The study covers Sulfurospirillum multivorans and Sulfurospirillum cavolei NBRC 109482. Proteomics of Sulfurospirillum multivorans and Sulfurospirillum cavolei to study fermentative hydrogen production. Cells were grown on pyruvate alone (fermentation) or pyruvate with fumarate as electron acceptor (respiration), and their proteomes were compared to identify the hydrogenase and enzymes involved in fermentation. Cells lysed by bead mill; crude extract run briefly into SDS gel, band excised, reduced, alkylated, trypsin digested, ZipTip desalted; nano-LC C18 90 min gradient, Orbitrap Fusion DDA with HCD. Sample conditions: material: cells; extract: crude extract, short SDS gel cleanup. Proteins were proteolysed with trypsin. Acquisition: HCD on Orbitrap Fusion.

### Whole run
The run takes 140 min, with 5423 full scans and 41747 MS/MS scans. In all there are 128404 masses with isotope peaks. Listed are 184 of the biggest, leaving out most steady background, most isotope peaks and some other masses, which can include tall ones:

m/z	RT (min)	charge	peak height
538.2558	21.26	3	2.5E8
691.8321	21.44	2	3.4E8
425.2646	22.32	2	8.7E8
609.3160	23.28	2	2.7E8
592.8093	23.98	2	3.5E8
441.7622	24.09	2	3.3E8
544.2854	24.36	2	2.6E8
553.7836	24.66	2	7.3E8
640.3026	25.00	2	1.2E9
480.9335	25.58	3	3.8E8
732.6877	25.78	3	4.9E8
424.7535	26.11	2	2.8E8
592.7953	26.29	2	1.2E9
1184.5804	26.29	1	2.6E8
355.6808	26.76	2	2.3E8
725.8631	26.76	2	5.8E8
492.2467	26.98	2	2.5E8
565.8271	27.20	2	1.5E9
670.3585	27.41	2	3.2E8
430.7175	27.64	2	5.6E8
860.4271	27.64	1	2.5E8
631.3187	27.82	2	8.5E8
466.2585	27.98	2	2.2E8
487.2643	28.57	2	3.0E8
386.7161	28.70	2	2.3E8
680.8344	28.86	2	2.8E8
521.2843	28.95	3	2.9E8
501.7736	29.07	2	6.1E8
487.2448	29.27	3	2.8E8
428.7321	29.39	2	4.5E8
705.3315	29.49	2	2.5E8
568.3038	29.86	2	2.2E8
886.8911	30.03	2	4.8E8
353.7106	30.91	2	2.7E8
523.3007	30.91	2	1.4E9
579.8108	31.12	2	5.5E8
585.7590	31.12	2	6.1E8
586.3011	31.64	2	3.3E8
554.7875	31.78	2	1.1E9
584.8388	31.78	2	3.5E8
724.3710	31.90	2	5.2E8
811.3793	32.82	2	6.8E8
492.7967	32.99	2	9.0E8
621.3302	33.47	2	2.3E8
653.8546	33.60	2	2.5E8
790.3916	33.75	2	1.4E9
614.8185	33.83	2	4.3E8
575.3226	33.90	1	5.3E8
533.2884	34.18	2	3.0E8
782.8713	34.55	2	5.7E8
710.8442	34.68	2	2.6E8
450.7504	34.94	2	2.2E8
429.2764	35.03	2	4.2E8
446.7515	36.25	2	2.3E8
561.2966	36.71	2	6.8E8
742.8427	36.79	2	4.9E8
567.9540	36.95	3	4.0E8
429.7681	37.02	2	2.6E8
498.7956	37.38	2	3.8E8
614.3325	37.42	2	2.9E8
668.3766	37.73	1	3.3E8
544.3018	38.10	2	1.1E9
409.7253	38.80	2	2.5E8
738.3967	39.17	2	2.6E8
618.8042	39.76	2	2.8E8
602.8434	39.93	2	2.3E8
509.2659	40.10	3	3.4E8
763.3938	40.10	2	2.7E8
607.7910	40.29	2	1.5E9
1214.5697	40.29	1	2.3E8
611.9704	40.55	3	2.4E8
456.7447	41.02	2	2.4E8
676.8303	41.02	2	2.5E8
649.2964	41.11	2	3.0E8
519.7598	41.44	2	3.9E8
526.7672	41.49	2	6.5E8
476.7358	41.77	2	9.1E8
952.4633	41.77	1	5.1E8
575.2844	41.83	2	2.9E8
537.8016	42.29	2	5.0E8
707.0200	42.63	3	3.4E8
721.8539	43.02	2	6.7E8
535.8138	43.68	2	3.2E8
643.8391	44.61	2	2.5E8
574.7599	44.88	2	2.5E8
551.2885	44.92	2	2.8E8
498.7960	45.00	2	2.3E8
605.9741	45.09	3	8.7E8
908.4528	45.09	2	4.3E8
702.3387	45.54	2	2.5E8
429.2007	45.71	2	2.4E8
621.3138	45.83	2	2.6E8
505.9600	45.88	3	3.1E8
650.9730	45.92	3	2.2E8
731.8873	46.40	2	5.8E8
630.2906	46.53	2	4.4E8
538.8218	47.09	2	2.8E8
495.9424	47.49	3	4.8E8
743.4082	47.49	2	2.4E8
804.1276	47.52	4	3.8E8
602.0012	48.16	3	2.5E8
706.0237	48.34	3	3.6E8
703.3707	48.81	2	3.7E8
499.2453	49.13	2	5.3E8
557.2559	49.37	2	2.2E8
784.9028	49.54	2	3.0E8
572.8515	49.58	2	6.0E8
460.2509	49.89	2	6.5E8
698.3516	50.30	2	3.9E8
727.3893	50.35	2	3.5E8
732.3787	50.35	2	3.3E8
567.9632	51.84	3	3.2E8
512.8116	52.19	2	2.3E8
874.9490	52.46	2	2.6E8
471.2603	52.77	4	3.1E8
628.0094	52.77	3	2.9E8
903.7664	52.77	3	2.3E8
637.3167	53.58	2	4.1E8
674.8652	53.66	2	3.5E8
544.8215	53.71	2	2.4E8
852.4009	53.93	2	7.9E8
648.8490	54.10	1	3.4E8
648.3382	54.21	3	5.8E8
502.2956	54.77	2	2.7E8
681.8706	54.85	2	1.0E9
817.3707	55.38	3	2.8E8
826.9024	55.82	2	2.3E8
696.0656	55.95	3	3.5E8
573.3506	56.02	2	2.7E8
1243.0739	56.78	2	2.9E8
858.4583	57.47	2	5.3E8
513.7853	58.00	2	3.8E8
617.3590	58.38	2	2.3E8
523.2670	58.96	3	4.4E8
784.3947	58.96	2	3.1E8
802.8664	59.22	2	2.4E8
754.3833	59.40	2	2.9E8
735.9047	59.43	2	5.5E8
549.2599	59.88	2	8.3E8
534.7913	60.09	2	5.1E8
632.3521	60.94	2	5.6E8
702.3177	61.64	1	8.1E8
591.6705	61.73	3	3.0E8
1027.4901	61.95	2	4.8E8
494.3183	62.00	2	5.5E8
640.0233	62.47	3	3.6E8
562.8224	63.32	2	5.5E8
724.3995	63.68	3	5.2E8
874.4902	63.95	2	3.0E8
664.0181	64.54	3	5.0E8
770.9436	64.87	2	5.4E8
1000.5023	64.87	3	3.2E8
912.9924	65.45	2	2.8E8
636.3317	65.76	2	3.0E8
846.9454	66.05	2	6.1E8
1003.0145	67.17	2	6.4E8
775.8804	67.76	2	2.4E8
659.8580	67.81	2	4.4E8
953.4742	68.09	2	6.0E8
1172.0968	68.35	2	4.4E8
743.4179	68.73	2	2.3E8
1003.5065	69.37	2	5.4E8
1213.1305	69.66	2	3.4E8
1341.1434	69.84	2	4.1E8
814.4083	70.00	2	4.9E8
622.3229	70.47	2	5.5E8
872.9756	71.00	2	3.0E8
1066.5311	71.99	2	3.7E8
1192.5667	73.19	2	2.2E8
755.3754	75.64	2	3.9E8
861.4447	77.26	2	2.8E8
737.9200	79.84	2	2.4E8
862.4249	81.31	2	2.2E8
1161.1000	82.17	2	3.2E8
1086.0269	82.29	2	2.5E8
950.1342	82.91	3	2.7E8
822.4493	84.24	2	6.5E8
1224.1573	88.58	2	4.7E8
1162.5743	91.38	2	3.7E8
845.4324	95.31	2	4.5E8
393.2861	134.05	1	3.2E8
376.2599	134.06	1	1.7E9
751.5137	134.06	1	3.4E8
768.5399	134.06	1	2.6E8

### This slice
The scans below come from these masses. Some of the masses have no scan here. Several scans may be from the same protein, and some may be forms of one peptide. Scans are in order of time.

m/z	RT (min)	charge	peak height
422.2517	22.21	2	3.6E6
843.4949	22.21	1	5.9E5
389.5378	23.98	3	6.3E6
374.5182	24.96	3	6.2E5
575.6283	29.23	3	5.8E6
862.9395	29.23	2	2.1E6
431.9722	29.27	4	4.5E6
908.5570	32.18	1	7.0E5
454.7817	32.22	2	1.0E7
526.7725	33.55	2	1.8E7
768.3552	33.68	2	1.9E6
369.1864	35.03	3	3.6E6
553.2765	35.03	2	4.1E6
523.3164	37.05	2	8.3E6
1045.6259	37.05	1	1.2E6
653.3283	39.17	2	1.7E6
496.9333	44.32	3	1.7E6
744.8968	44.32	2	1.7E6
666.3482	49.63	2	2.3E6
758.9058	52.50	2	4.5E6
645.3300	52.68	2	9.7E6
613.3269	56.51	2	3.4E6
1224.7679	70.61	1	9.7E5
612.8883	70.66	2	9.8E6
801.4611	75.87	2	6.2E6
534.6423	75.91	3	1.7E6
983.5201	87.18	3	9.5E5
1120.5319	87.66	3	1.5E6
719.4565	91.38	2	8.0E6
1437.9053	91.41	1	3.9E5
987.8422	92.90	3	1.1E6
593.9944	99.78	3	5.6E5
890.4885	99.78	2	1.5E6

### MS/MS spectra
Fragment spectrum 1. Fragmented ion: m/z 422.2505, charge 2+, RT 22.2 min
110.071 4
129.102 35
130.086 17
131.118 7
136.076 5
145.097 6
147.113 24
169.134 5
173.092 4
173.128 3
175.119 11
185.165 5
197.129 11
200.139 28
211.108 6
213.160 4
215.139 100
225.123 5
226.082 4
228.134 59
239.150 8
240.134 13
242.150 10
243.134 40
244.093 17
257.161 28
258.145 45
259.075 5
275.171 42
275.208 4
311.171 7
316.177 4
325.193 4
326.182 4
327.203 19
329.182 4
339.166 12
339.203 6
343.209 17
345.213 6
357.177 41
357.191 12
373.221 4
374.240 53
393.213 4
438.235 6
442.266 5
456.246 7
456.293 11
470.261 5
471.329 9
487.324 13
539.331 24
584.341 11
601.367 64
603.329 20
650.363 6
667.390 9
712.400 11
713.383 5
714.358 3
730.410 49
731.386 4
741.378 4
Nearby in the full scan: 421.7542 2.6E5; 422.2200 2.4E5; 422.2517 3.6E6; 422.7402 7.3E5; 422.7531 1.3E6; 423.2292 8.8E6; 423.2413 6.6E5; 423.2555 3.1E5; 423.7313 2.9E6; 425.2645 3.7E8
Annotation:
y1-H2O	129.102
y1-NH3	130.086
y1	147.113
int. IV-CO	185.165
int. NI-CO	200.139
int. IV	213.160
a2	215.139
b2-H2O	225.123
int. EN-H2O	226.082
int. NI	228.134
b2	243.134
int. EN	244.093
y2-H2O	257.161
y2-NH3	258.145
y2	275.171
int. NIV	327.203
a3	329.182
b3-H2O	339.166
b3	357.177
y6-NH3++	357.191
y3	374.240
a4	442.266
int. ENIV	456.246
b4	470.261
y4	487.324
y5-NH3	584.341
y5	601.367
y6-H2O	712.400
y6-NH3	713.383
y6	730.410
Top candidate: LENIVQK (confident, 99%)

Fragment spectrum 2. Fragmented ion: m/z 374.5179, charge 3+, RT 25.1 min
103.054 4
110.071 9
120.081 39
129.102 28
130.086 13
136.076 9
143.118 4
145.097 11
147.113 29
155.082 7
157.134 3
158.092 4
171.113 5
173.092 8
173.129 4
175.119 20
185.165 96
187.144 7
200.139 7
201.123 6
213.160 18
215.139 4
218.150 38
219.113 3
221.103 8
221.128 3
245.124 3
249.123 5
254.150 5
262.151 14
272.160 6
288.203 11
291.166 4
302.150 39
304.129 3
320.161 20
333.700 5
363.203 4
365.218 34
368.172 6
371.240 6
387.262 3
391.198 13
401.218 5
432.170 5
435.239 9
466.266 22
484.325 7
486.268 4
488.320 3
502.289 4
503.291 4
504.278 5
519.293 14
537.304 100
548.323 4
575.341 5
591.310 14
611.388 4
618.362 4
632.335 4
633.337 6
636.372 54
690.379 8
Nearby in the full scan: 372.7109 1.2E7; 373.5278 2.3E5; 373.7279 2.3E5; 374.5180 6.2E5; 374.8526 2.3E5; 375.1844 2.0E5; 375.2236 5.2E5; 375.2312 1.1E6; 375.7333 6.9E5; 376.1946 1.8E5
Annotation:
Imm-H	110.071
Imm-F	120.081
y1-NH3	158.092
y1	175.119
y2-NH3	245.124
y2	262.151
b3-CH4SO	368.172
b3	432.170
y4-H2O	486.268
y4	504.278
y5	591.310
y6	690.379
Top candidate: FM[Oxidation]HVSELSR (fairly confident, 90%)
Probably co-isolated: IVATFAK, 2+, precursor 375.23. Ions: y1 147.113, b2 213.160, y2 218.150, y3 365.218, y4 466.266, y5 537.304, y6 636.372

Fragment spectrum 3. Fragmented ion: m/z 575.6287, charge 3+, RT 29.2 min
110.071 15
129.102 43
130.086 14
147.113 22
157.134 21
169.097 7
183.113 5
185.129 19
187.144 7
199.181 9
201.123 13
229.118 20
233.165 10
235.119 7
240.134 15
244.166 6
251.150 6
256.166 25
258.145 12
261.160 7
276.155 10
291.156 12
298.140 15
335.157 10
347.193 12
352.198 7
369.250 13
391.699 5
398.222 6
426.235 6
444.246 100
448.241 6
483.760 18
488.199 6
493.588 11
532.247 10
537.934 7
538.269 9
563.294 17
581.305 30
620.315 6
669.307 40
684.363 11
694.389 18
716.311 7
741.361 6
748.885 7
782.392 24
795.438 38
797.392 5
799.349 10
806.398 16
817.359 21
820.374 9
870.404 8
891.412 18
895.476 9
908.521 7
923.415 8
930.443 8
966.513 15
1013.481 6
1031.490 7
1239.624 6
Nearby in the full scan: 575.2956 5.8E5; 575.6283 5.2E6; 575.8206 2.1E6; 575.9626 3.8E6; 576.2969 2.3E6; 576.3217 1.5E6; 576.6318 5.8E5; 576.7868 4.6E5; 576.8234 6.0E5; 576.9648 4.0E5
Annotation:
Imm-H	110.071
y1-H2O	129.102
y1-NH3	130.086
y1	147.113
int. PA	169.097
a2	201.123
b2	229.118
b4-NH3++	235.119
int. LH	251.150
y2-H2O	258.145
y2	276.155
y5++	291.156
int. PAE	298.140
y3	347.193
int. TLH	352.198
y7++	398.222
y4-H2O	426.235
y4	444.246
int. DEKD	488.199
y14+++	537.934
y14+++ 13C	538.269
y5-H2O	563.294
y5	581.305
y11++	620.315
y12++	684.363
y6	694.389
b6	716.311
y13++	748.885
y7	795.438
y14-H2O++	797.392
b7-H2O	799.349
y14++	806.398
b7	817.359
y8	908.521
b8	930.443
b9-H2O	1013.481
b9	1031.490
y11	1239.624
Top candidate: IDEKDDTLTLHPAEK (confident, 99%)

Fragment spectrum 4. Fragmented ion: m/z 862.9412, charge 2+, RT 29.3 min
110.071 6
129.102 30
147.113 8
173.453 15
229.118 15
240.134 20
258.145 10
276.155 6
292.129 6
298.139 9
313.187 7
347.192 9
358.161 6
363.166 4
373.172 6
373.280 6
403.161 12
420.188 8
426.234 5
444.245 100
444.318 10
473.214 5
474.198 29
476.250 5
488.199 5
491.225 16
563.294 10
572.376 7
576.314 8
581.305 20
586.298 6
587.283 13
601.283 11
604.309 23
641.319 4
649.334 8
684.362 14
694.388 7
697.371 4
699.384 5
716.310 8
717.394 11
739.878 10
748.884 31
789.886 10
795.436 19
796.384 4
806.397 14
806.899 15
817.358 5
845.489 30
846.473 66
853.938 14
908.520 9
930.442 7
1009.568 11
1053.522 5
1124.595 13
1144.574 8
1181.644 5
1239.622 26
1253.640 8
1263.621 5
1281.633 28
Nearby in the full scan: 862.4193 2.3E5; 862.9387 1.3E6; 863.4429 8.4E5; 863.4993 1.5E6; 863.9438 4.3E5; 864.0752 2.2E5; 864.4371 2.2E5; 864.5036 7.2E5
The same neutral mass as scan 3, at another charge and at about the same time. Recurring here: scan 3's y5, y6, y7, y8, y11, y12++, y13++ and y14++.
Annotation:
Imm-H	110.071
y1-H2O	129.102
y1	147.113
b2	229.118
y2-H2O	258.145
y2	276.155
int. PAE	298.139
y3	347.192
b3	358.161
int. DEK	373.172
y4-H2O	426.234
y4	444.245
int. DEKD	488.199
y5-H2O	563.294
y5	581.305
b5	601.283
b11++	641.319
y12++	684.362
y6	694.388
b6	716.310
y13-H2O++	739.878
y13++	748.884
b14++	789.886
y7	795.436
y14++	806.397
y14++ 13C	806.899
b7	817.358
parent-H2O++	853.938
y8	908.520
b8	930.442
y9	1009.568
y10	1124.595
b10	1144.574
y11	1239.622
a11	1253.640
b11-H2O	1263.621
b11	1281.633
Top candidate: IDEKDDTLTLHPAEK (confident, 99%)

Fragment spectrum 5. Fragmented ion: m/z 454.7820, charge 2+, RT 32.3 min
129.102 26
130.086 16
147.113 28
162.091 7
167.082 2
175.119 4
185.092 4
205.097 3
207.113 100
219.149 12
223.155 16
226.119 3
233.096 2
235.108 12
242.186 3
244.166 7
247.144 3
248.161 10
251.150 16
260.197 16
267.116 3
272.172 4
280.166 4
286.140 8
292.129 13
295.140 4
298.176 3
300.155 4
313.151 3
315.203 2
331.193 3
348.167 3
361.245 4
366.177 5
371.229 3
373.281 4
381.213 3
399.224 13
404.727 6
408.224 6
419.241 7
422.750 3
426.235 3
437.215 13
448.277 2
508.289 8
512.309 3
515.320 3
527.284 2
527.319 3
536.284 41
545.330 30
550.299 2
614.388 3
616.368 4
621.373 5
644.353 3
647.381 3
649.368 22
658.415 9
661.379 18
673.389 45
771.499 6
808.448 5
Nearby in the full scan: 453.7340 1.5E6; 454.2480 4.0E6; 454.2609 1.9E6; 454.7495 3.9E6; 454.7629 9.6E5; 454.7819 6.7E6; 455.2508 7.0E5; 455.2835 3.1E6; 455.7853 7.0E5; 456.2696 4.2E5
Annotation:
y1-H2O	129.102
y1-NH3	130.086
y1	147.113
a2	223.155
y2-H2O	242.186
b2	251.150
y2	260.197
int. DAV	286.140
int. LDA	300.155
b3-H2O	348.167
b3	366.177
y3	373.281
int. LDAV	399.224
b4	437.215
a5	508.289
b5	536.284
a6	621.373
b6	649.368
y6	658.415
y7	771.499
Top candidate: HLDAVILK (confident, 99%)
Probably co-isolated: SFGAPSITK, 2+, precursor 454.25. Ions: b2 235.108, y2 248.161, b3 292.129, y3 361.245, y4 448.277, y5 545.330, y6 616.368, y7 673.389

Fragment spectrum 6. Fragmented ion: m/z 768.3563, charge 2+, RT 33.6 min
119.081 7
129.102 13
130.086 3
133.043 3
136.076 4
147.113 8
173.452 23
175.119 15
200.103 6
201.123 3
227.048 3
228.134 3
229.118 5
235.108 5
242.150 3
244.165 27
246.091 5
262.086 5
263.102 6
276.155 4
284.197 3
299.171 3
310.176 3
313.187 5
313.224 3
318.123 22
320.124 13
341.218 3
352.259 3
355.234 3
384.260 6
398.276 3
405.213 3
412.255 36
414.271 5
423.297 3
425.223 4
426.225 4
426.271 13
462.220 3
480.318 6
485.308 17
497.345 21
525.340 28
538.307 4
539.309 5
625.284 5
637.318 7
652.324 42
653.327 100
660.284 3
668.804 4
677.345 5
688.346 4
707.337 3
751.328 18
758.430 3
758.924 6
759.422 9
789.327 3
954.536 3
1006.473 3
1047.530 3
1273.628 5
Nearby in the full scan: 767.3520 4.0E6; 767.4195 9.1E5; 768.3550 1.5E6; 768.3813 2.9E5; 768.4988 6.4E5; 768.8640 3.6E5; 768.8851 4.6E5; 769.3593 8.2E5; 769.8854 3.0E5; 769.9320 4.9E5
Annotation: none
Top candidate: unknown

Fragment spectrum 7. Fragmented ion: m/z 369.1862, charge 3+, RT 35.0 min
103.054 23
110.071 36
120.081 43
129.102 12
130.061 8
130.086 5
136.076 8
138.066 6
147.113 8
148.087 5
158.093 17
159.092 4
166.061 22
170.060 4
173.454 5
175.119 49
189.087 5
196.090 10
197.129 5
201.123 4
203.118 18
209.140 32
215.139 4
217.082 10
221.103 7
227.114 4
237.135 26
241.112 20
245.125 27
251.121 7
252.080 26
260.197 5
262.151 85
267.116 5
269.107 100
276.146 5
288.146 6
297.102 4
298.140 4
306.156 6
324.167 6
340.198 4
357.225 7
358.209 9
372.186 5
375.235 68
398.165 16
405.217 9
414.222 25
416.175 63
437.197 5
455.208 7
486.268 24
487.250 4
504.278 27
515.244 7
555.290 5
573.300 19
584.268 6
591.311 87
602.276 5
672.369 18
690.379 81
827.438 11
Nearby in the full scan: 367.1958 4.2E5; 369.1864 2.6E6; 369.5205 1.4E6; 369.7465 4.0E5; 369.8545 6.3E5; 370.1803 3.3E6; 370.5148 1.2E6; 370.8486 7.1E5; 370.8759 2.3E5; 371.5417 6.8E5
Compared with scan 2, this peptide measures about 16.00 Da lighter. Shared peaks include scan 2's y1, y2, y4, y5 and y6. Moved by the same mass: that scan's b3 to 416.175.
Annotation:
Imm-H	110.071
Imm-F	120.081
y1-NH3	158.093
y1	175.119
int. SE-CO	189.087
int. LS	201.123
int. HV-CO	209.140
int. SE	217.082
int. HV	237.135
int. MH-CO	241.112
y2-NH3	245.125
a2	251.121
y2	262.151
int. MH	269.107
int. HVS-H2O	306.156
int. HVS	324.167
y3-H2O	357.225
y3-NH3	358.209
y3	375.235
b3-H2O	398.165
y7-H2O++	405.217
y7++	414.222
b3	416.175
int. MHVS	455.208
y4-H2O	486.268
y4-NH3	487.250
y4	504.278
b4	515.244
y5-H2O	573.300
b5-H2O	584.268
y5	591.311
b5	602.276
y6-H2O	672.369
y6	690.379
y7	827.438
Top candidate: FMHVSELSR (confident, 99%)

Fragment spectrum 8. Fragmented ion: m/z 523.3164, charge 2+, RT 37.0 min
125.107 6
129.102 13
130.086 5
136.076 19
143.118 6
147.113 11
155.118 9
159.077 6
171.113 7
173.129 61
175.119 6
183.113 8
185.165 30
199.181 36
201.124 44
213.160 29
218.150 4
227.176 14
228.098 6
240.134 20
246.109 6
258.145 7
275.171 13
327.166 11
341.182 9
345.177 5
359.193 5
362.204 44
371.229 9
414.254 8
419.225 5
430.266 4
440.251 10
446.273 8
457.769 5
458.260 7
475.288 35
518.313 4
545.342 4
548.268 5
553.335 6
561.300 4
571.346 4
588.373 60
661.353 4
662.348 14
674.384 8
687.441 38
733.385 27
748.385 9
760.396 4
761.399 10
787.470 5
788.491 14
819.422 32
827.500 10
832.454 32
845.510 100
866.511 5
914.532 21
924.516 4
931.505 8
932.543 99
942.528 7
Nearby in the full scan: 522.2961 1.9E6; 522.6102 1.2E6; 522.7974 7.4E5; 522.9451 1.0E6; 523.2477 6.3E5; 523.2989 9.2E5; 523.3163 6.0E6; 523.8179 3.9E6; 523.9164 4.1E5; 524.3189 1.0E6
Annotation:
y1-H2O	129.102
y1-NH3	130.086
y1	147.113
int. GT	159.077
a2	173.129
b2-H2O	183.113
int. LI-CO	199.181
b2	201.124
y2	218.150
int. LI	227.176
int. SGT-H2O	228.098
b3-H2O	240.134
int. SGT	246.109
b3	258.145
y3	275.171
b4-H2O	341.182
y4-NH3	345.177
b4	359.193
y4	362.204
int. GTVL	371.229
y9-H2O++	414.254
a5	430.266
b5-H2O	440.251
y10-H2O++	457.769
b5	458.260
y5	475.288
b6-H2O	553.335
b6	571.346
y6	588.373
y7	687.441
y8	788.491
y9-H2O	827.500
y9	845.510
y10-H2O	914.532
y10	932.543
Top candidate: LSGTVLISGAK (confident, 99%)
Probably co-isolated: VLVATDIASR, 2+, precursor 522.81. Ions: y1 175.119, b2 213.160, y4 446.273, y5 561.300, y6 662.348, y7 733.385, y8 832.454

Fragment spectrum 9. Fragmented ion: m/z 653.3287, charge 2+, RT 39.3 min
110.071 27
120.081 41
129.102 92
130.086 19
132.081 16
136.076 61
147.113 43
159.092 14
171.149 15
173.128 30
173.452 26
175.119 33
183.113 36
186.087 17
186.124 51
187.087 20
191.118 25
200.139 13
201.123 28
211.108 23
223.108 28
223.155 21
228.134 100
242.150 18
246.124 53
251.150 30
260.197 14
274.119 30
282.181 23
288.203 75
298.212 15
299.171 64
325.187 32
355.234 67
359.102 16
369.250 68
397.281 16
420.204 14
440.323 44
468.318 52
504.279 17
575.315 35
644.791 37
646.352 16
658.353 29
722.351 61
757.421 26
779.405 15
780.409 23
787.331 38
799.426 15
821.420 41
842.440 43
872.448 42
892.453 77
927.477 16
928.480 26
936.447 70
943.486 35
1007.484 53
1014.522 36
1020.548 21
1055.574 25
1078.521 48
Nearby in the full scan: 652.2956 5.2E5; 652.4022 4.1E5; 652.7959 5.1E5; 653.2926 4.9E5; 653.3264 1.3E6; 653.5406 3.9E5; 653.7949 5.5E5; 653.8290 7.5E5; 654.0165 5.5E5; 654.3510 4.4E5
Annotation:
y1	175.119
a2	200.139
b2-NH3	211.108
b2	228.134
y2	288.203
b3	299.171
y4	504.279
y5	575.315
y6-CH4SO	658.353
y6	722.351
y7-CH4SO	757.421
y7	821.420
y8-CH4SO	872.448
y8	936.447
y9-CH4SO	943.486
y9	1007.484
y10-CH4SO	1014.522
y10	1078.521
Top candidate: LNAADVM[Oxidation]ATDLR (confident, 99%)

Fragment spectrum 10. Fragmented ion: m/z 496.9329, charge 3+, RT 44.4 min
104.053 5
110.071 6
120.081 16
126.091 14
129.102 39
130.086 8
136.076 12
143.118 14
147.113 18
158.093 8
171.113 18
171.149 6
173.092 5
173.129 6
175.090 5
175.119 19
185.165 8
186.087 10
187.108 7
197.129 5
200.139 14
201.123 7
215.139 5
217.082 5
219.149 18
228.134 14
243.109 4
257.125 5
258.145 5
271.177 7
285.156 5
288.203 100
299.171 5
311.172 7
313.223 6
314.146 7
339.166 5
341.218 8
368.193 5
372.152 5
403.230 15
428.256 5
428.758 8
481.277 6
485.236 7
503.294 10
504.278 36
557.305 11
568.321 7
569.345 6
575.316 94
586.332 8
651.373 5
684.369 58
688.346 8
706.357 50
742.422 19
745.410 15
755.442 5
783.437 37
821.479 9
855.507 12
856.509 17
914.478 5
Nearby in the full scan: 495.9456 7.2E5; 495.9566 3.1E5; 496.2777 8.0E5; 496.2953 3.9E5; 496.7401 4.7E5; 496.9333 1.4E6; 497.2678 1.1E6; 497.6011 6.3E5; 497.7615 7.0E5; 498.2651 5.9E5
Against scan 9, this peptide measures about 183.13 Da heavier. Recurring here: scan 9's y1, y2, y4 and y5.
Annotation:
Imm-M	104.053
y1-NH3	158.093
int. AT	173.092
y1	175.119
int. NA	186.087
b2	200.139
int. TD	217.082
int. LN	228.134
int. NAA	257.125
y2-NH3	271.177
y2	288.203
int. LNA	299.171
b3	313.223
int. NAAD	372.152
y3	403.230
b5-NH3	481.277
y4	504.278
y5-H2O	557.305
b6	569.345
y5	575.316
b7	684.369
y6-H2O	688.346
y6	706.357
a8	755.442
b8	783.437
b9	914.478
Top candidate: AKLNAADVMATDLR (confident, 98%)

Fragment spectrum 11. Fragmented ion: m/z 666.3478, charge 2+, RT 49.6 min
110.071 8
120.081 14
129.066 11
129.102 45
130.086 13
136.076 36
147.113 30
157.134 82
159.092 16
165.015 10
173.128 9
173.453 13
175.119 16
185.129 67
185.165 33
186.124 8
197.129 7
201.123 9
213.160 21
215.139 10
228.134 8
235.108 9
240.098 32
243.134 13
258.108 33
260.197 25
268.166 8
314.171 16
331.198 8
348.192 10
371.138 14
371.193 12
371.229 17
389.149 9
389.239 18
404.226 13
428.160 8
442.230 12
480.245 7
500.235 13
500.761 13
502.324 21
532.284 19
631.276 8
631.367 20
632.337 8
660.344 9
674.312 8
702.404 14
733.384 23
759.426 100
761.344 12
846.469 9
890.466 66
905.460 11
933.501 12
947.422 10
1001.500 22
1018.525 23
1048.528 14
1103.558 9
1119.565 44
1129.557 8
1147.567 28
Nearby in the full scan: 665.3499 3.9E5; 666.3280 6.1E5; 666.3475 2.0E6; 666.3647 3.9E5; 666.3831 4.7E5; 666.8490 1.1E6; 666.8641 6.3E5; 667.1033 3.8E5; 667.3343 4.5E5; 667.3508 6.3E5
Annotation:
int. GA	129.066
y1-H2O	129.102
y1-NH3	130.086
y1	147.113
a2	157.134
b2	185.129
int. LE-CO	215.139
int. EQ-H2O	240.098
int. LE	243.134
int. EQ	258.108
y2	260.197
b3	314.171
int. EQM-H2O	371.138
int. LEQ	371.193
y3-H2O	371.229
int. EQM	389.149
y3	389.239
b4	442.230
y9-H2O++	500.761
y4	502.324
y5	631.367
y6	702.404
y7	759.426
y8	890.466
y9-NH3	1001.500
y9	1018.525
y10-H2O	1129.557
y10	1147.567
Top candidate: ALEQMGAEIEIK (confident, 99%)

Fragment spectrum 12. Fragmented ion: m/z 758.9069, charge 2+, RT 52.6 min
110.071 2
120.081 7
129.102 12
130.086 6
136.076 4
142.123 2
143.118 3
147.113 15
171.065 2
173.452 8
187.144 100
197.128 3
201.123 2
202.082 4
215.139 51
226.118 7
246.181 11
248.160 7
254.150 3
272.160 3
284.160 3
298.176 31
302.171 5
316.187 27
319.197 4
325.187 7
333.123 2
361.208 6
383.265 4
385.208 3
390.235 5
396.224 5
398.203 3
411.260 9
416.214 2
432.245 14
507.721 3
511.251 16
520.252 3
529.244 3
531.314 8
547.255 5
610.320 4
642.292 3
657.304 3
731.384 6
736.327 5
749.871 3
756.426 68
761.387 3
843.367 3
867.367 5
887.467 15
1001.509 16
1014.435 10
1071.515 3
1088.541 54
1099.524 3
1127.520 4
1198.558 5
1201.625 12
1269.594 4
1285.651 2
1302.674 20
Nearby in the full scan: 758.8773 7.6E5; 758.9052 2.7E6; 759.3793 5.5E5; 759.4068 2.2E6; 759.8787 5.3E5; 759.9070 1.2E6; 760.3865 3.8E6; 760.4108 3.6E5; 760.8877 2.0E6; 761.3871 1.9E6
Annotation:
y1-H2O	129.102
y1-NH3	130.086
y1	147.113
a2	187.144
b2-H2O	197.128
int. IS	201.123
int. SN	202.082
b2	215.139
int. PQ	226.118
y2	246.181
int. TIS-H2O	284.160
b3-H2O	298.176
int. TIS	302.171
b3	316.187
int. PQV	325.187
int. SNM	333.123
y3	361.208
int. VADV	385.208
int. PQVA	396.224
b4-H2O	411.260
int. TISN	416.214
y4	432.245
int. PQVAD	511.251
y5	531.314
int. PQVADV	610.320
y7	756.426
b7	761.387
y8	887.467
y9	1001.509
y10-NH3	1071.515
y10	1088.541
y11	1201.625
y12-NH3	1285.651
y12	1302.674
Top candidate: TITISNMPQVADVK (confident, 99%)

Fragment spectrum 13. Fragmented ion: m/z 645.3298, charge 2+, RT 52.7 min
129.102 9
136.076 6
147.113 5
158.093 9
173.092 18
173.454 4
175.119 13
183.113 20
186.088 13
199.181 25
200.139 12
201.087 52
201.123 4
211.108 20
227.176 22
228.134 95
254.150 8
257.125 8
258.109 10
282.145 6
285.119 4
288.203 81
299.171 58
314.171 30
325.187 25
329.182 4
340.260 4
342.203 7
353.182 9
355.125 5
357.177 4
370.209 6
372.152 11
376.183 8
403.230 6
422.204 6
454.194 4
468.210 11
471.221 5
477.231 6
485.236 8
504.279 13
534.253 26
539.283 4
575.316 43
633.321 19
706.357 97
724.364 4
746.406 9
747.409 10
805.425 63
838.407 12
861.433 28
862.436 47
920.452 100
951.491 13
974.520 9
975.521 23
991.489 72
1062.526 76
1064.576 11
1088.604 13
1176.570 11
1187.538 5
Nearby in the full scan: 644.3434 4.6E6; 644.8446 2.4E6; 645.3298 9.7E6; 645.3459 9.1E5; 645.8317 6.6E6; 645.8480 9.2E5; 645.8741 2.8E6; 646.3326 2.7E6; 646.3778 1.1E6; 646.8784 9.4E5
Relative to scan 9, the neutral mass is about 16.00 Da lighter. Recurring here: scan 9's b2, b3, y1, y2, y4 and y5. Shifted by that mass: that scan's y6 to 706.357, y7 to 805.425, y8 to 920.452, y9 to 991.489, y10 to 1062.526.
Annotation:
y1-NH3	158.093
int. AT	173.092
y1	175.119
int. NA	186.088
a2	200.139
b2-NH3	211.108
b2	228.134
int. NAA	257.125
int. AAD	258.109
b3-NH3	282.145
y2	288.203
b3	299.171
b4-NH3	353.182
int. AADV	357.177
b4	370.209
int. NAAD	372.152
y3	403.230
b5-NH3	468.210
b5	485.236
y4	504.279
y5	575.316
y6	706.357
y7	805.425
y8	920.452
y9	991.489
y10	1062.526
y11	1176.570
Top candidate: LNAADVMATDLR (confident, 99%)
Probably co-isolated: AELIDIVGTGGDK, 2+, precursor 644.34. Ions: y1 147.113, b2 201.087, b3 314.171, y4 376.183, y5 477.231, y6 534.253, y7 633.321, y8 746.406, y9 861.433, y10 974.520

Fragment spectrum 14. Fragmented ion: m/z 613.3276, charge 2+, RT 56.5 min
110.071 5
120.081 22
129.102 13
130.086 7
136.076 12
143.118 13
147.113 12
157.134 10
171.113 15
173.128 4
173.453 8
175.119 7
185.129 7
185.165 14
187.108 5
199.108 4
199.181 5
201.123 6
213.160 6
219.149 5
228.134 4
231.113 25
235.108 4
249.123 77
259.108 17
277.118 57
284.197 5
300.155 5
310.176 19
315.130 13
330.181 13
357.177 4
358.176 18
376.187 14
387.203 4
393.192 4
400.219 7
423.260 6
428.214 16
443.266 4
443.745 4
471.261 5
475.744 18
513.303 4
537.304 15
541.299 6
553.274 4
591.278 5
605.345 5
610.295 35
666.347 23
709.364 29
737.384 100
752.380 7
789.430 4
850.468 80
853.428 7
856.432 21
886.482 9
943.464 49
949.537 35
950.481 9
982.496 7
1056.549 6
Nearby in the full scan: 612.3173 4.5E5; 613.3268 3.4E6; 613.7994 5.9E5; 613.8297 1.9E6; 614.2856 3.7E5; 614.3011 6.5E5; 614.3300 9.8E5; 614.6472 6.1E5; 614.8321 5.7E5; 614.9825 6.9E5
Annotation:
Imm-F	120.081
y1-H2O	129.102
y1-NH3	130.086
Imm-Y	136.076
y1	147.113
int. IA-CO	157.134
int. IA	185.129
int. VI-CO	185.165
int. VI	213.160
int. NL	228.134
a2	249.123
b2-H2O	259.108
b2	277.118
int. VIA	284.197
y2	310.176
int. AEN	315.130
int. ENL	357.177
b3-H2O	358.176
b3	376.187
y3	423.260
int. IAEN	428.214
b4-H2O	471.261
y4	537.304
y5	666.347
y6	737.384
y7	850.468
y8	949.537
Top candidate: EFVIAENLYK (confident, 99%)

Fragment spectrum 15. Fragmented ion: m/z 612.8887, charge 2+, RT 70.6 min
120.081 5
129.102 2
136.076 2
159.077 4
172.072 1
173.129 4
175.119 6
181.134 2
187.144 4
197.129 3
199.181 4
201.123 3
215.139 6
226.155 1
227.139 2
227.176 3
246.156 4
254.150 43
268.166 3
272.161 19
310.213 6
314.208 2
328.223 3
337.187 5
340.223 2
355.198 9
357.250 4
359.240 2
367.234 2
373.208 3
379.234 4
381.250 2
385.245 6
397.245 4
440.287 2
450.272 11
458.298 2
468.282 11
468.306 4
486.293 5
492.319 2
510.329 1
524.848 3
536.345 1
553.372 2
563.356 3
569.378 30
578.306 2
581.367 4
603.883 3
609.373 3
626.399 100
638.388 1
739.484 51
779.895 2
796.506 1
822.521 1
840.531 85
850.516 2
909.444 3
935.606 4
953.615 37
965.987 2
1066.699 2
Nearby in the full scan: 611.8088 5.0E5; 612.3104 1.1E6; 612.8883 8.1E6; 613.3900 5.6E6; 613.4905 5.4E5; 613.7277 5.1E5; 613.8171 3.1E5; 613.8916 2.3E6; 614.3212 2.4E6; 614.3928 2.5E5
Annotation:
b2	159.077
int. SI-CO	173.129
y1	175.119
int. LT-CO	187.144
int. LT-H2O	197.129
int. IL-CO	199.181
int. SI	201.123
int. LT	215.139
int. IL	227.176
y2	246.156
b3-H2O	254.150
int. LGP	268.166
b3	272.161
int. ILT-H2O	310.213
int. SIL	314.208
int. ILT	328.223
a4	357.250
y3	359.240
b4-H2O	367.234
int. LGPL	381.250
b4	385.245
a5	458.298
b5-H2O	468.282
y9-H2O++	468.306
b5	486.293
y10-H2O++	524.848
y5	569.378
b6-H2O	581.367
parent-H2O++	603.883
y6-NH3	609.373
y6	626.399
b7-H2O	638.388
y7	739.484
y8-H2O	822.521
y8	840.531
y9-H2O	935.606
y9	953.615
y10	1066.699
Top candidate: ASILTLGPLLAR (confident, 99%)

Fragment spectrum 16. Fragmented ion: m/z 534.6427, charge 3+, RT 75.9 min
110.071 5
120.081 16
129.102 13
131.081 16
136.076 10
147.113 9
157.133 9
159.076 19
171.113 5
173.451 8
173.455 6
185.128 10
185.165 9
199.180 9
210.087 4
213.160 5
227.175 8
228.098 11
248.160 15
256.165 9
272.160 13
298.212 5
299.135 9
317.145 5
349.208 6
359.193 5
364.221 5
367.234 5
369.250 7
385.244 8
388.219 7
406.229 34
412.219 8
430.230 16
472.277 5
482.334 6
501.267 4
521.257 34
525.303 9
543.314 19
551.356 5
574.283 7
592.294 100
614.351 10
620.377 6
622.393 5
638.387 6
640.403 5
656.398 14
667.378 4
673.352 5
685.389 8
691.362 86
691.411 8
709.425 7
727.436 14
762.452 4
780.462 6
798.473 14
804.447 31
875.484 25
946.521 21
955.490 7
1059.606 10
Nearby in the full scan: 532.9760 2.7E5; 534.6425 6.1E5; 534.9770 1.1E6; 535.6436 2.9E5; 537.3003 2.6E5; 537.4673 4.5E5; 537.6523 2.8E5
Annotation:
y1-H2O	129.102
a2	131.081
y1	147.113
int. AL-CO	157.133
b2	159.076
int. VA	171.113
int. AL	185.128
int. LV-CO	185.165
int. LI-CO	199.180
int. LV	213.160
int. LI	227.175
b3-H2O	228.098
y2	248.160
int. LAA	256.165
int. SAL	272.160
int. ALI	298.212
b4-H2O	299.135
b4	317.145
y3	349.208
int. SSAL	359.193
int. ILAA	369.250
int. SALI	385.244
y4-H2O	388.219
y4	406.229
b5-H2O	412.219
b5	430.230
y5	521.257
b6-H2O	525.303
b6	543.314
y6-H2O	574.283
y6	592.294
b7-H2O	638.387
b7	656.398
y7-H2O	673.352
y7	691.362
b8-H2O	709.425
b8	727.436
b9-H2O	780.462
b9	798.473
y8	804.447
y9	875.484
y10	946.521
y11	1059.606
Top candidate: ASSALILAALVADGTTK (confident, 99%)

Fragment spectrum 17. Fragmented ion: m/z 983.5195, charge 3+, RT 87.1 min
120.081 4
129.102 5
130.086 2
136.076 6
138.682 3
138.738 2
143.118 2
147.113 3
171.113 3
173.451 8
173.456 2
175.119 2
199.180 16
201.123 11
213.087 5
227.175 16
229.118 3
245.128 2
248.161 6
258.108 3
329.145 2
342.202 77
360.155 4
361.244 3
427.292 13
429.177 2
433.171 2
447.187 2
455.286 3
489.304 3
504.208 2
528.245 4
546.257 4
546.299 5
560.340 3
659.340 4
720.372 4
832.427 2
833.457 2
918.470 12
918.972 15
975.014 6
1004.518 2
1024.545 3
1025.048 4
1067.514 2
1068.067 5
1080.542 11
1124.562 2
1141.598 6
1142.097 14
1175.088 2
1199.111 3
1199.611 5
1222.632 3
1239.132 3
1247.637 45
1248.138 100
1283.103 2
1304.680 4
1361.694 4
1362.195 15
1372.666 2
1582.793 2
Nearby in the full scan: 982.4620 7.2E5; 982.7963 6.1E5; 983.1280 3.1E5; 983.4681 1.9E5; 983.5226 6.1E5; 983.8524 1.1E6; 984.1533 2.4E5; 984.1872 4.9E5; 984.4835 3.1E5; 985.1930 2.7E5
Annotation:
Imm-F	120.081
y1-H2O	129.102
y1-NH3	130.086
Imm-Y	136.076
y1	147.113
a2	199.180
int. LD-CO	201.123
int. PD	213.087
b2	227.175
int. LD	229.118
y2	248.161
int. EAG	258.108
b3	342.202
int. PDF	360.155
y3	361.244
a4	427.292
int. PDFS	447.187
b4	455.286
y5	489.304
int. PDFSV	546.257
y6	560.340
int. PDFSVI	659.340
y7	720.372
y8	833.457
y17++	918.470
y17++ 13C	918.972
y18++	975.014
y19++	1024.545
y19++ 13C	1025.048
y20++	1068.067
y10-NH3	1080.542
y21++	1141.598
y21++ 13C	1142.097
y22++	1199.111
y22++ 13C	1199.611
y23-NH3++	1239.132
y23++	1247.637
y23++ 13C	1248.138
y25++	1361.694
Top candidate: LLDIPDFSVIPDRIEAGTYLC[Carbamidomethyl]AGAITK (confident, 99%)

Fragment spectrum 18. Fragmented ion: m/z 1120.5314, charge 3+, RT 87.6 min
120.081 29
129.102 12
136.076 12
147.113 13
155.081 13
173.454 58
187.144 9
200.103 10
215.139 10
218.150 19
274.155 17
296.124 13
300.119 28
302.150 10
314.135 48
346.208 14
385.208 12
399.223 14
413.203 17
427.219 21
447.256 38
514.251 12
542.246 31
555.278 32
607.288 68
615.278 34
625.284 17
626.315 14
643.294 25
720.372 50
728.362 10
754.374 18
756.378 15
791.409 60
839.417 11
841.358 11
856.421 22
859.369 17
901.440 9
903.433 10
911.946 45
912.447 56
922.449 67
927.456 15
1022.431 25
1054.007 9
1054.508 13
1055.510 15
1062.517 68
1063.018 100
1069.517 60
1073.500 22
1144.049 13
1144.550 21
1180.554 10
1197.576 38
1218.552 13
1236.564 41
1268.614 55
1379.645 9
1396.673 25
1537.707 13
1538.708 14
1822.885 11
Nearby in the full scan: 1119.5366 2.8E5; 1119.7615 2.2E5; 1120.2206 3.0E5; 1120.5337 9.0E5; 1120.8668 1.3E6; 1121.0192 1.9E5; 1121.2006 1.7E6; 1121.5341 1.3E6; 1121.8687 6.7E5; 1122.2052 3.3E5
Annotation:
Imm-F	120.081
y1-H2O	129.102
Imm-Y	136.076
y1	147.113
int. PG	155.081
a2	187.144
int. QA	200.103
b2	215.139
y2	218.150
int. PTD-H2O	296.124
int. PSD	300.119
int. PGF	302.150
int. PTD	314.135
y3	346.208
b4	399.223
int. PSDI	413.203
int. PTDL	427.219
y4	447.256
b5	514.251
int. PSDIE	542.246
int. PTDLQ	555.278
y5	607.288
int. PGFPTD	615.278
int. PTDLQA	626.315
int. PSDIET	643.294
y6	720.372
b7	756.378
y7	791.409
b8-H2O	839.417
y16-NH3++	903.433
y16++	911.946
y16++ 13C	912.447
y8	922.449
y19-NH3++	1054.007
y19-NH3++ 13C	1054.508
y19++	1062.517
y19++ 13C	1063.018
y9	1069.517
b10	1073.500
y20++	1144.049
y20++ 13C	1144.550
y10-NH3	1180.554
y10	1197.576
b11-H2O	1218.552
b11	1236.564
y11	1268.614
y12-NH3	1379.645
y12	1396.673
b14	1537.707
b14 13C	1538.708
y16	1822.885
Top candidate: ITPSDIETSEYPGFPTDLQAQFMALC[Carbamidomethyl]TQAK (fairly confident, 90%) / ITPSDEITSEYPGFPTDLQAQFMALC[Carbamidomethyl]TQAK (doubtful, 5%)

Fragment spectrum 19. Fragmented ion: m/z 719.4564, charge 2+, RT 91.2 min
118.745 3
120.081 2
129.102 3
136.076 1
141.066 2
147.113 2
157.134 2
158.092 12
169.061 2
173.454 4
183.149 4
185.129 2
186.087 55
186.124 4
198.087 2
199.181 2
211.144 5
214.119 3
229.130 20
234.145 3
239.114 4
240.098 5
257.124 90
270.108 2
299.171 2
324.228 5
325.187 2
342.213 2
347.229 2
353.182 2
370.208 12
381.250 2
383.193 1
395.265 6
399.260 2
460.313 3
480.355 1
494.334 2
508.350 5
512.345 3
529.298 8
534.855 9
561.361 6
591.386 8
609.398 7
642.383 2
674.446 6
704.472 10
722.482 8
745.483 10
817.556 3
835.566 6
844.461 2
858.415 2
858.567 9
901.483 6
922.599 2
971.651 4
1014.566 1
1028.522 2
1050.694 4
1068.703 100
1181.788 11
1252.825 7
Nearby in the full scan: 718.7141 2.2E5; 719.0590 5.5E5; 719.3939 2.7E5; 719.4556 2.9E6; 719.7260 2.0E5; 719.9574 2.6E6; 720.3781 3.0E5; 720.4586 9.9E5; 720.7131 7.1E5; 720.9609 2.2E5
Annotation:
y1-H2O	129.102
y1	147.113
int. AL-CO	157.134
a2	158.092
b2-NH3	169.061
int. LP-CO	183.149
int. AL	185.129
b2	186.087
int. LP	211.144
a3	229.130
y2	234.145
b3-H2O	239.114
b3-NH3	240.098
b3	257.124
int. LPL	324.228
a4	342.213
y3	347.229
b4-NH3	353.182
b4	370.208
int. ALPL	395.265
int. LALT	399.260
y4	460.313
int. PLLAL	508.350
y10++	534.855
y5	561.361
int. PLLALT	609.398
y6	674.446
y7	745.483
y8	858.567
y9	971.651
y10-H2O	1050.694
y10	1068.703
y11	1181.788
y12	1252.825
Top candidate: NAALPLLALTLLSK (confident, 99%)

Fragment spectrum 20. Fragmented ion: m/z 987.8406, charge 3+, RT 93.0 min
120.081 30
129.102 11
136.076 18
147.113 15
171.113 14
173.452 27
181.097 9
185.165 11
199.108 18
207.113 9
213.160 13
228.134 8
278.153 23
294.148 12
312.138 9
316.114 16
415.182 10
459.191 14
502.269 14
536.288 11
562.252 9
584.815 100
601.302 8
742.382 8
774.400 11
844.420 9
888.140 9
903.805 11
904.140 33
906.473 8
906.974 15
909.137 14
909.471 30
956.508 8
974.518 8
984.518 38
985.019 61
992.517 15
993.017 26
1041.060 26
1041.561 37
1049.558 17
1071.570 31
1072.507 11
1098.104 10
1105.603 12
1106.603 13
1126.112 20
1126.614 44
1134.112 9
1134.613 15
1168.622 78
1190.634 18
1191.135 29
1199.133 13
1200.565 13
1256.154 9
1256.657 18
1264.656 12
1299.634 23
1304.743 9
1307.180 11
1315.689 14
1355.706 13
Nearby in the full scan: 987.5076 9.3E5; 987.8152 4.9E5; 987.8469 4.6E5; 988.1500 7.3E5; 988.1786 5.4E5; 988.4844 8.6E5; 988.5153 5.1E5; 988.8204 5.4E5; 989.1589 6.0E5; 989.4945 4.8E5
Annotation: none
Top candidate: no peptide assigned

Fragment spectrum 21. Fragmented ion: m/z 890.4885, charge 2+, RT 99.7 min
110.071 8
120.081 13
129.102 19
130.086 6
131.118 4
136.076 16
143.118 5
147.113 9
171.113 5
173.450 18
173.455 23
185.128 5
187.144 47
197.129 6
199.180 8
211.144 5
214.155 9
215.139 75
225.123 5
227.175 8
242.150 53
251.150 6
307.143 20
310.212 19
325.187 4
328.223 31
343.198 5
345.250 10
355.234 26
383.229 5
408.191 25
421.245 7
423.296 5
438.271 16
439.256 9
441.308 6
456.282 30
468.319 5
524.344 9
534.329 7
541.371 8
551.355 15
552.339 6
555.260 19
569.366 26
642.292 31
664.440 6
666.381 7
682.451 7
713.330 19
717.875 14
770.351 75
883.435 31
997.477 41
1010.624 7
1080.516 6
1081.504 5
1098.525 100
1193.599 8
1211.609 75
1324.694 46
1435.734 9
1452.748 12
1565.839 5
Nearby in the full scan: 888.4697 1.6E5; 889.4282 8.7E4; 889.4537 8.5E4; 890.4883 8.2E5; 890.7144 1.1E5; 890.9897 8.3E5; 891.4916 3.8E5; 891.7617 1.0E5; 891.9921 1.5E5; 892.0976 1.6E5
Annotation:
Imm-F	120.081
y1-H2O	129.102
y1-NH3	130.086
int. LG-CO	143.118
y1	147.113
int. LG	171.113
a2	187.144
b2-H2O	197.129
int. LL-CO	199.180
int. LQ-CO	214.155
b2	215.139
int. LL	227.175
int. LQ	242.150
y2	307.143
b3-H2O	310.212
b3	328.223
int. LLQ	355.234
y3	408.191
b4-H2O	438.271
b4-NH3	439.256
b4	456.282
int. LLQL	468.319
a5	541.371
b5-H2O	551.355
b5-NH3	552.339
y4	555.260
b5	569.366
y5	642.292
b6-H2O	664.440
b6	682.451
y6	713.330
y13-H2O++	717.875
y7	770.351
y8	883.435
y9	997.477
b9	1010.624
y10-H2O	1080.516
y10-NH3	1081.504
y10	1098.525
y11-H2O	1193.599
y11	1211.609
y12	1324.694
y13-NH3	1435.734
y13	1452.748
y14	1565.839
Top candidate: TLLQLLTNLGASFTC[Carbamidomethyl]K (confident, 99%)

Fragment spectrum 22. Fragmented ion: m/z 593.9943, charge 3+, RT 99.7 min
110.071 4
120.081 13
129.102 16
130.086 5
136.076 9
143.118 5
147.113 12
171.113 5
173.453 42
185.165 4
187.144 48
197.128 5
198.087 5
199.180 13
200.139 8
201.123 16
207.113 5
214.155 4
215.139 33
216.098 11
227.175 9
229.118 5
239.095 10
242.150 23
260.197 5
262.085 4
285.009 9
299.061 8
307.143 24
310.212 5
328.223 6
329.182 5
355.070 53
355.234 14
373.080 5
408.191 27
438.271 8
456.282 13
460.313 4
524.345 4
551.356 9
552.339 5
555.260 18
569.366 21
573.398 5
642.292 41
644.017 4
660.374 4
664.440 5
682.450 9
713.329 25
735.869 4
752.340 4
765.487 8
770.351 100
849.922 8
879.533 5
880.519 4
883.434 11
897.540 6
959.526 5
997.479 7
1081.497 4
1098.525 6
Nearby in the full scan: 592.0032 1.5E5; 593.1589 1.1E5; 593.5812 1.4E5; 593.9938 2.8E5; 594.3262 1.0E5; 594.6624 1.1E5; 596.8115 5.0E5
The same neutral mass as scan 21, in a different charge state and at about the same time. Recurring here: that scan's y3, y4, y5, y6, y7, y8, y9 and y10.
Annotation:
Imm-F	120.081
y1-H2O	129.102
y1-NH3	130.086
int. LG-CO	143.118
y1	147.113
int. LG	171.113
a2	187.144
b2-H2O	197.128
int. TN-H2O	198.087
int. LL-CO	199.180
int. LQ-CO	214.155
b2	215.139
int. TN	216.098
int. LL	227.175
int. LQ	242.150
int. TC[Carbamidomethyl]	262.085
y2	307.143
b3-H2O	310.212
b3	328.223
int. LTN	329.182
int. LLQ	355.234
y3	408.191
b4-H2O	438.271
b4	456.282
b5-H2O	551.356
b5-NH3	552.339
y4	555.260
b5	569.366
y5	642.292
b6-H2O	664.440
b6	682.450
y6	713.329
y7-H2O	752.340
b7-H2O	765.487
y7	770.351
b8-H2O	879.533
b8-NH3	880.519
y8	883.434
b8	897.540
y9	997.479
y10-NH3	1081.497
y10	1098.525
Top candidate: TLLQLLTNLGASFTC[Carbamidomethyl]K (confident, 99%)

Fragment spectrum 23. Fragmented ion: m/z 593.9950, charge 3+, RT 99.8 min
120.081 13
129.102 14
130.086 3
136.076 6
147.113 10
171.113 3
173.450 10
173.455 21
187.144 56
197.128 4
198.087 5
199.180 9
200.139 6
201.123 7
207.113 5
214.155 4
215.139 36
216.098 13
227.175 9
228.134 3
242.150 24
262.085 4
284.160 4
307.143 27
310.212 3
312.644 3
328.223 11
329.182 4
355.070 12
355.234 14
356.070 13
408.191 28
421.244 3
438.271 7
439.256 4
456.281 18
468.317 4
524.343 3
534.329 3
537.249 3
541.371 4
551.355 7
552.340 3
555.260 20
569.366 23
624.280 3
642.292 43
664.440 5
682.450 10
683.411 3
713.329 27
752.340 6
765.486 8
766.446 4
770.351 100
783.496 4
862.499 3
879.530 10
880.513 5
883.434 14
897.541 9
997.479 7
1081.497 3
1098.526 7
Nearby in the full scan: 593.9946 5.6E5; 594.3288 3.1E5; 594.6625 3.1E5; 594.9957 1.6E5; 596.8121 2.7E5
The same neutral mass as scan 21, in a different charge state and at about the same time. The peaks in common include that scan's y3, y4, y5, y6, y7, y8, y9 and y10.
Annotation:
Imm-F	120.081
y1-H2O	129.102
y1-NH3	130.086
y1	147.113
int. LG	171.113
a2	187.144
b2-H2O	197.128
int. TN-H2O	198.087
int. LL-CO	199.180
int. NL-CO	200.139
int. LQ-CO	214.155
b2	215.139
int. TN	216.098
int. LL	227.175
int. NL	228.134
int. LQ	242.150
int. TC[Carbamidomethyl]	262.085
y2	307.143
b3-H2O	310.212
y5-H2O++	312.644
b3	328.223
int. LTN	329.182
int. LLQ	355.234
y3	408.191
b4-H2O	438.271
b4-NH3	439.256
b4	456.281
int. LLQL	468.317
y4-H2O	537.249
a5	541.371
b5-H2O	551.355
b5-NH3	552.340
y4	555.260
b5	569.366
y5-H2O	624.280
y5	642.292
b6-H2O	664.440
b6	682.450
y6	713.329
y7-H2O	752.340
b7-H2O	765.486
y7	770.351
b7	783.496
b8-H2O	879.530
b8-NH3	880.513
y8	883.434
b8	897.541
y9	997.479
y10-NH3	1081.497
y10	1098.526
Top candidate: TLLQLLTNLGASFTC[Carbamidomethyl]K (confident, 99%)

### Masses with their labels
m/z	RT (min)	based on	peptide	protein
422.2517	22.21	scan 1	LENIVQK	DUF2393 domain-containing protein (A0AA86AJE8)
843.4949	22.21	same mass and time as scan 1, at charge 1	LENIVQK	DUF2393 domain-containing protein (A0AA86AJE8)
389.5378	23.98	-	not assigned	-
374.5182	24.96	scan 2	FM[Oxidation]HVSELSR	murA
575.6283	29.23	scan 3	IDEKDDTLTLHPAEK	murA
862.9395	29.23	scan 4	IDEKDDTLTLHPAEK	murA
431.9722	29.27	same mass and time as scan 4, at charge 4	IDEKDDTLTLHPAEK	murA
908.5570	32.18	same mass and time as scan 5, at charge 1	HLDAVILK	murA
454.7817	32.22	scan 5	HLDAVILK	murA
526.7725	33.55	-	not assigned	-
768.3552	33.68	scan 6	not assigned	-
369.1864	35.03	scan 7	FMHVSELSR	murA
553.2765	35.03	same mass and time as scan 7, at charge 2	FMHVSELSR	murA
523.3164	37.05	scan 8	LSGTVLISGAK	murA
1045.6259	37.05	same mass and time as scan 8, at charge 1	LSGTVLISGAK	murA
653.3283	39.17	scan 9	LNAADVM[Oxidation]ATDLR	murA
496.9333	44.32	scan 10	AKLNAADVMATDLR	murA
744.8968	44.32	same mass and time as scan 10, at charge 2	AKLNAADVMATDLR	murA
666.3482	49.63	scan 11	ALEQMGAEIEIK	murA
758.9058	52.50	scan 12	TITISNMPQVADVK	murA
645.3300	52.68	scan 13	LNAADVMATDLR	murA
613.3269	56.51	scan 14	EFVIAENLYK	DUF2393 domain-containing protein (A0AA86AJE8)
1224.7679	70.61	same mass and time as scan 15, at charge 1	ASILTLGPLLAR	murA
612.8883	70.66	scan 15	ASILTLGPLLAR	murA
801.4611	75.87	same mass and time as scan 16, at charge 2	ASSALILAALVADGTTK	murA
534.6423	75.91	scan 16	ASSALILAALVADGTTK	murA
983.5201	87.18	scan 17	LLDIPDFSVIPDRIEAGTYLC[Carbamidomethyl]AGAITK	murA
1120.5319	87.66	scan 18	ITPSDIETSEYPGFPTDLQAQFMALC[Carbamidomethyl]TQAK	murA
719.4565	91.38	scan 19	NAALPLLALTLLSK	murA
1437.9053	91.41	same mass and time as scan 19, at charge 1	NAALPLLALTLLSK	murA
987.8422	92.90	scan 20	not assigned	-
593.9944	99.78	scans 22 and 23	TLLQLLTNLGASFTC[Carbamidomethyl]K	murA
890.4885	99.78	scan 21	TLLQLLTNLGASFTC[Carbamidomethyl]K	murA

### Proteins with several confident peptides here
- Scans 1 and 14: 2 peptides of DUF2393 domain-containing protein (SMUL_0237, A0AA86AJE8). These scans cover residues 67-73 and 143-152 of its 180 residues.
- Scans 2, 3, 4, 5, 7, 8, 9, 10, 11, 12, 13, 15, 16, 17, 18, 19, 21, 22 and 23: 14 peptides of UDP-N-acetylglucosamine 1-carboxyvinyltransferase (murA, A0AA86ANM3). These scans cover residues 12-36, 38-67, 94-105, 130-141, 224-250, 262-269, 277-321, 335-343 and 361-391 of its 421 residues.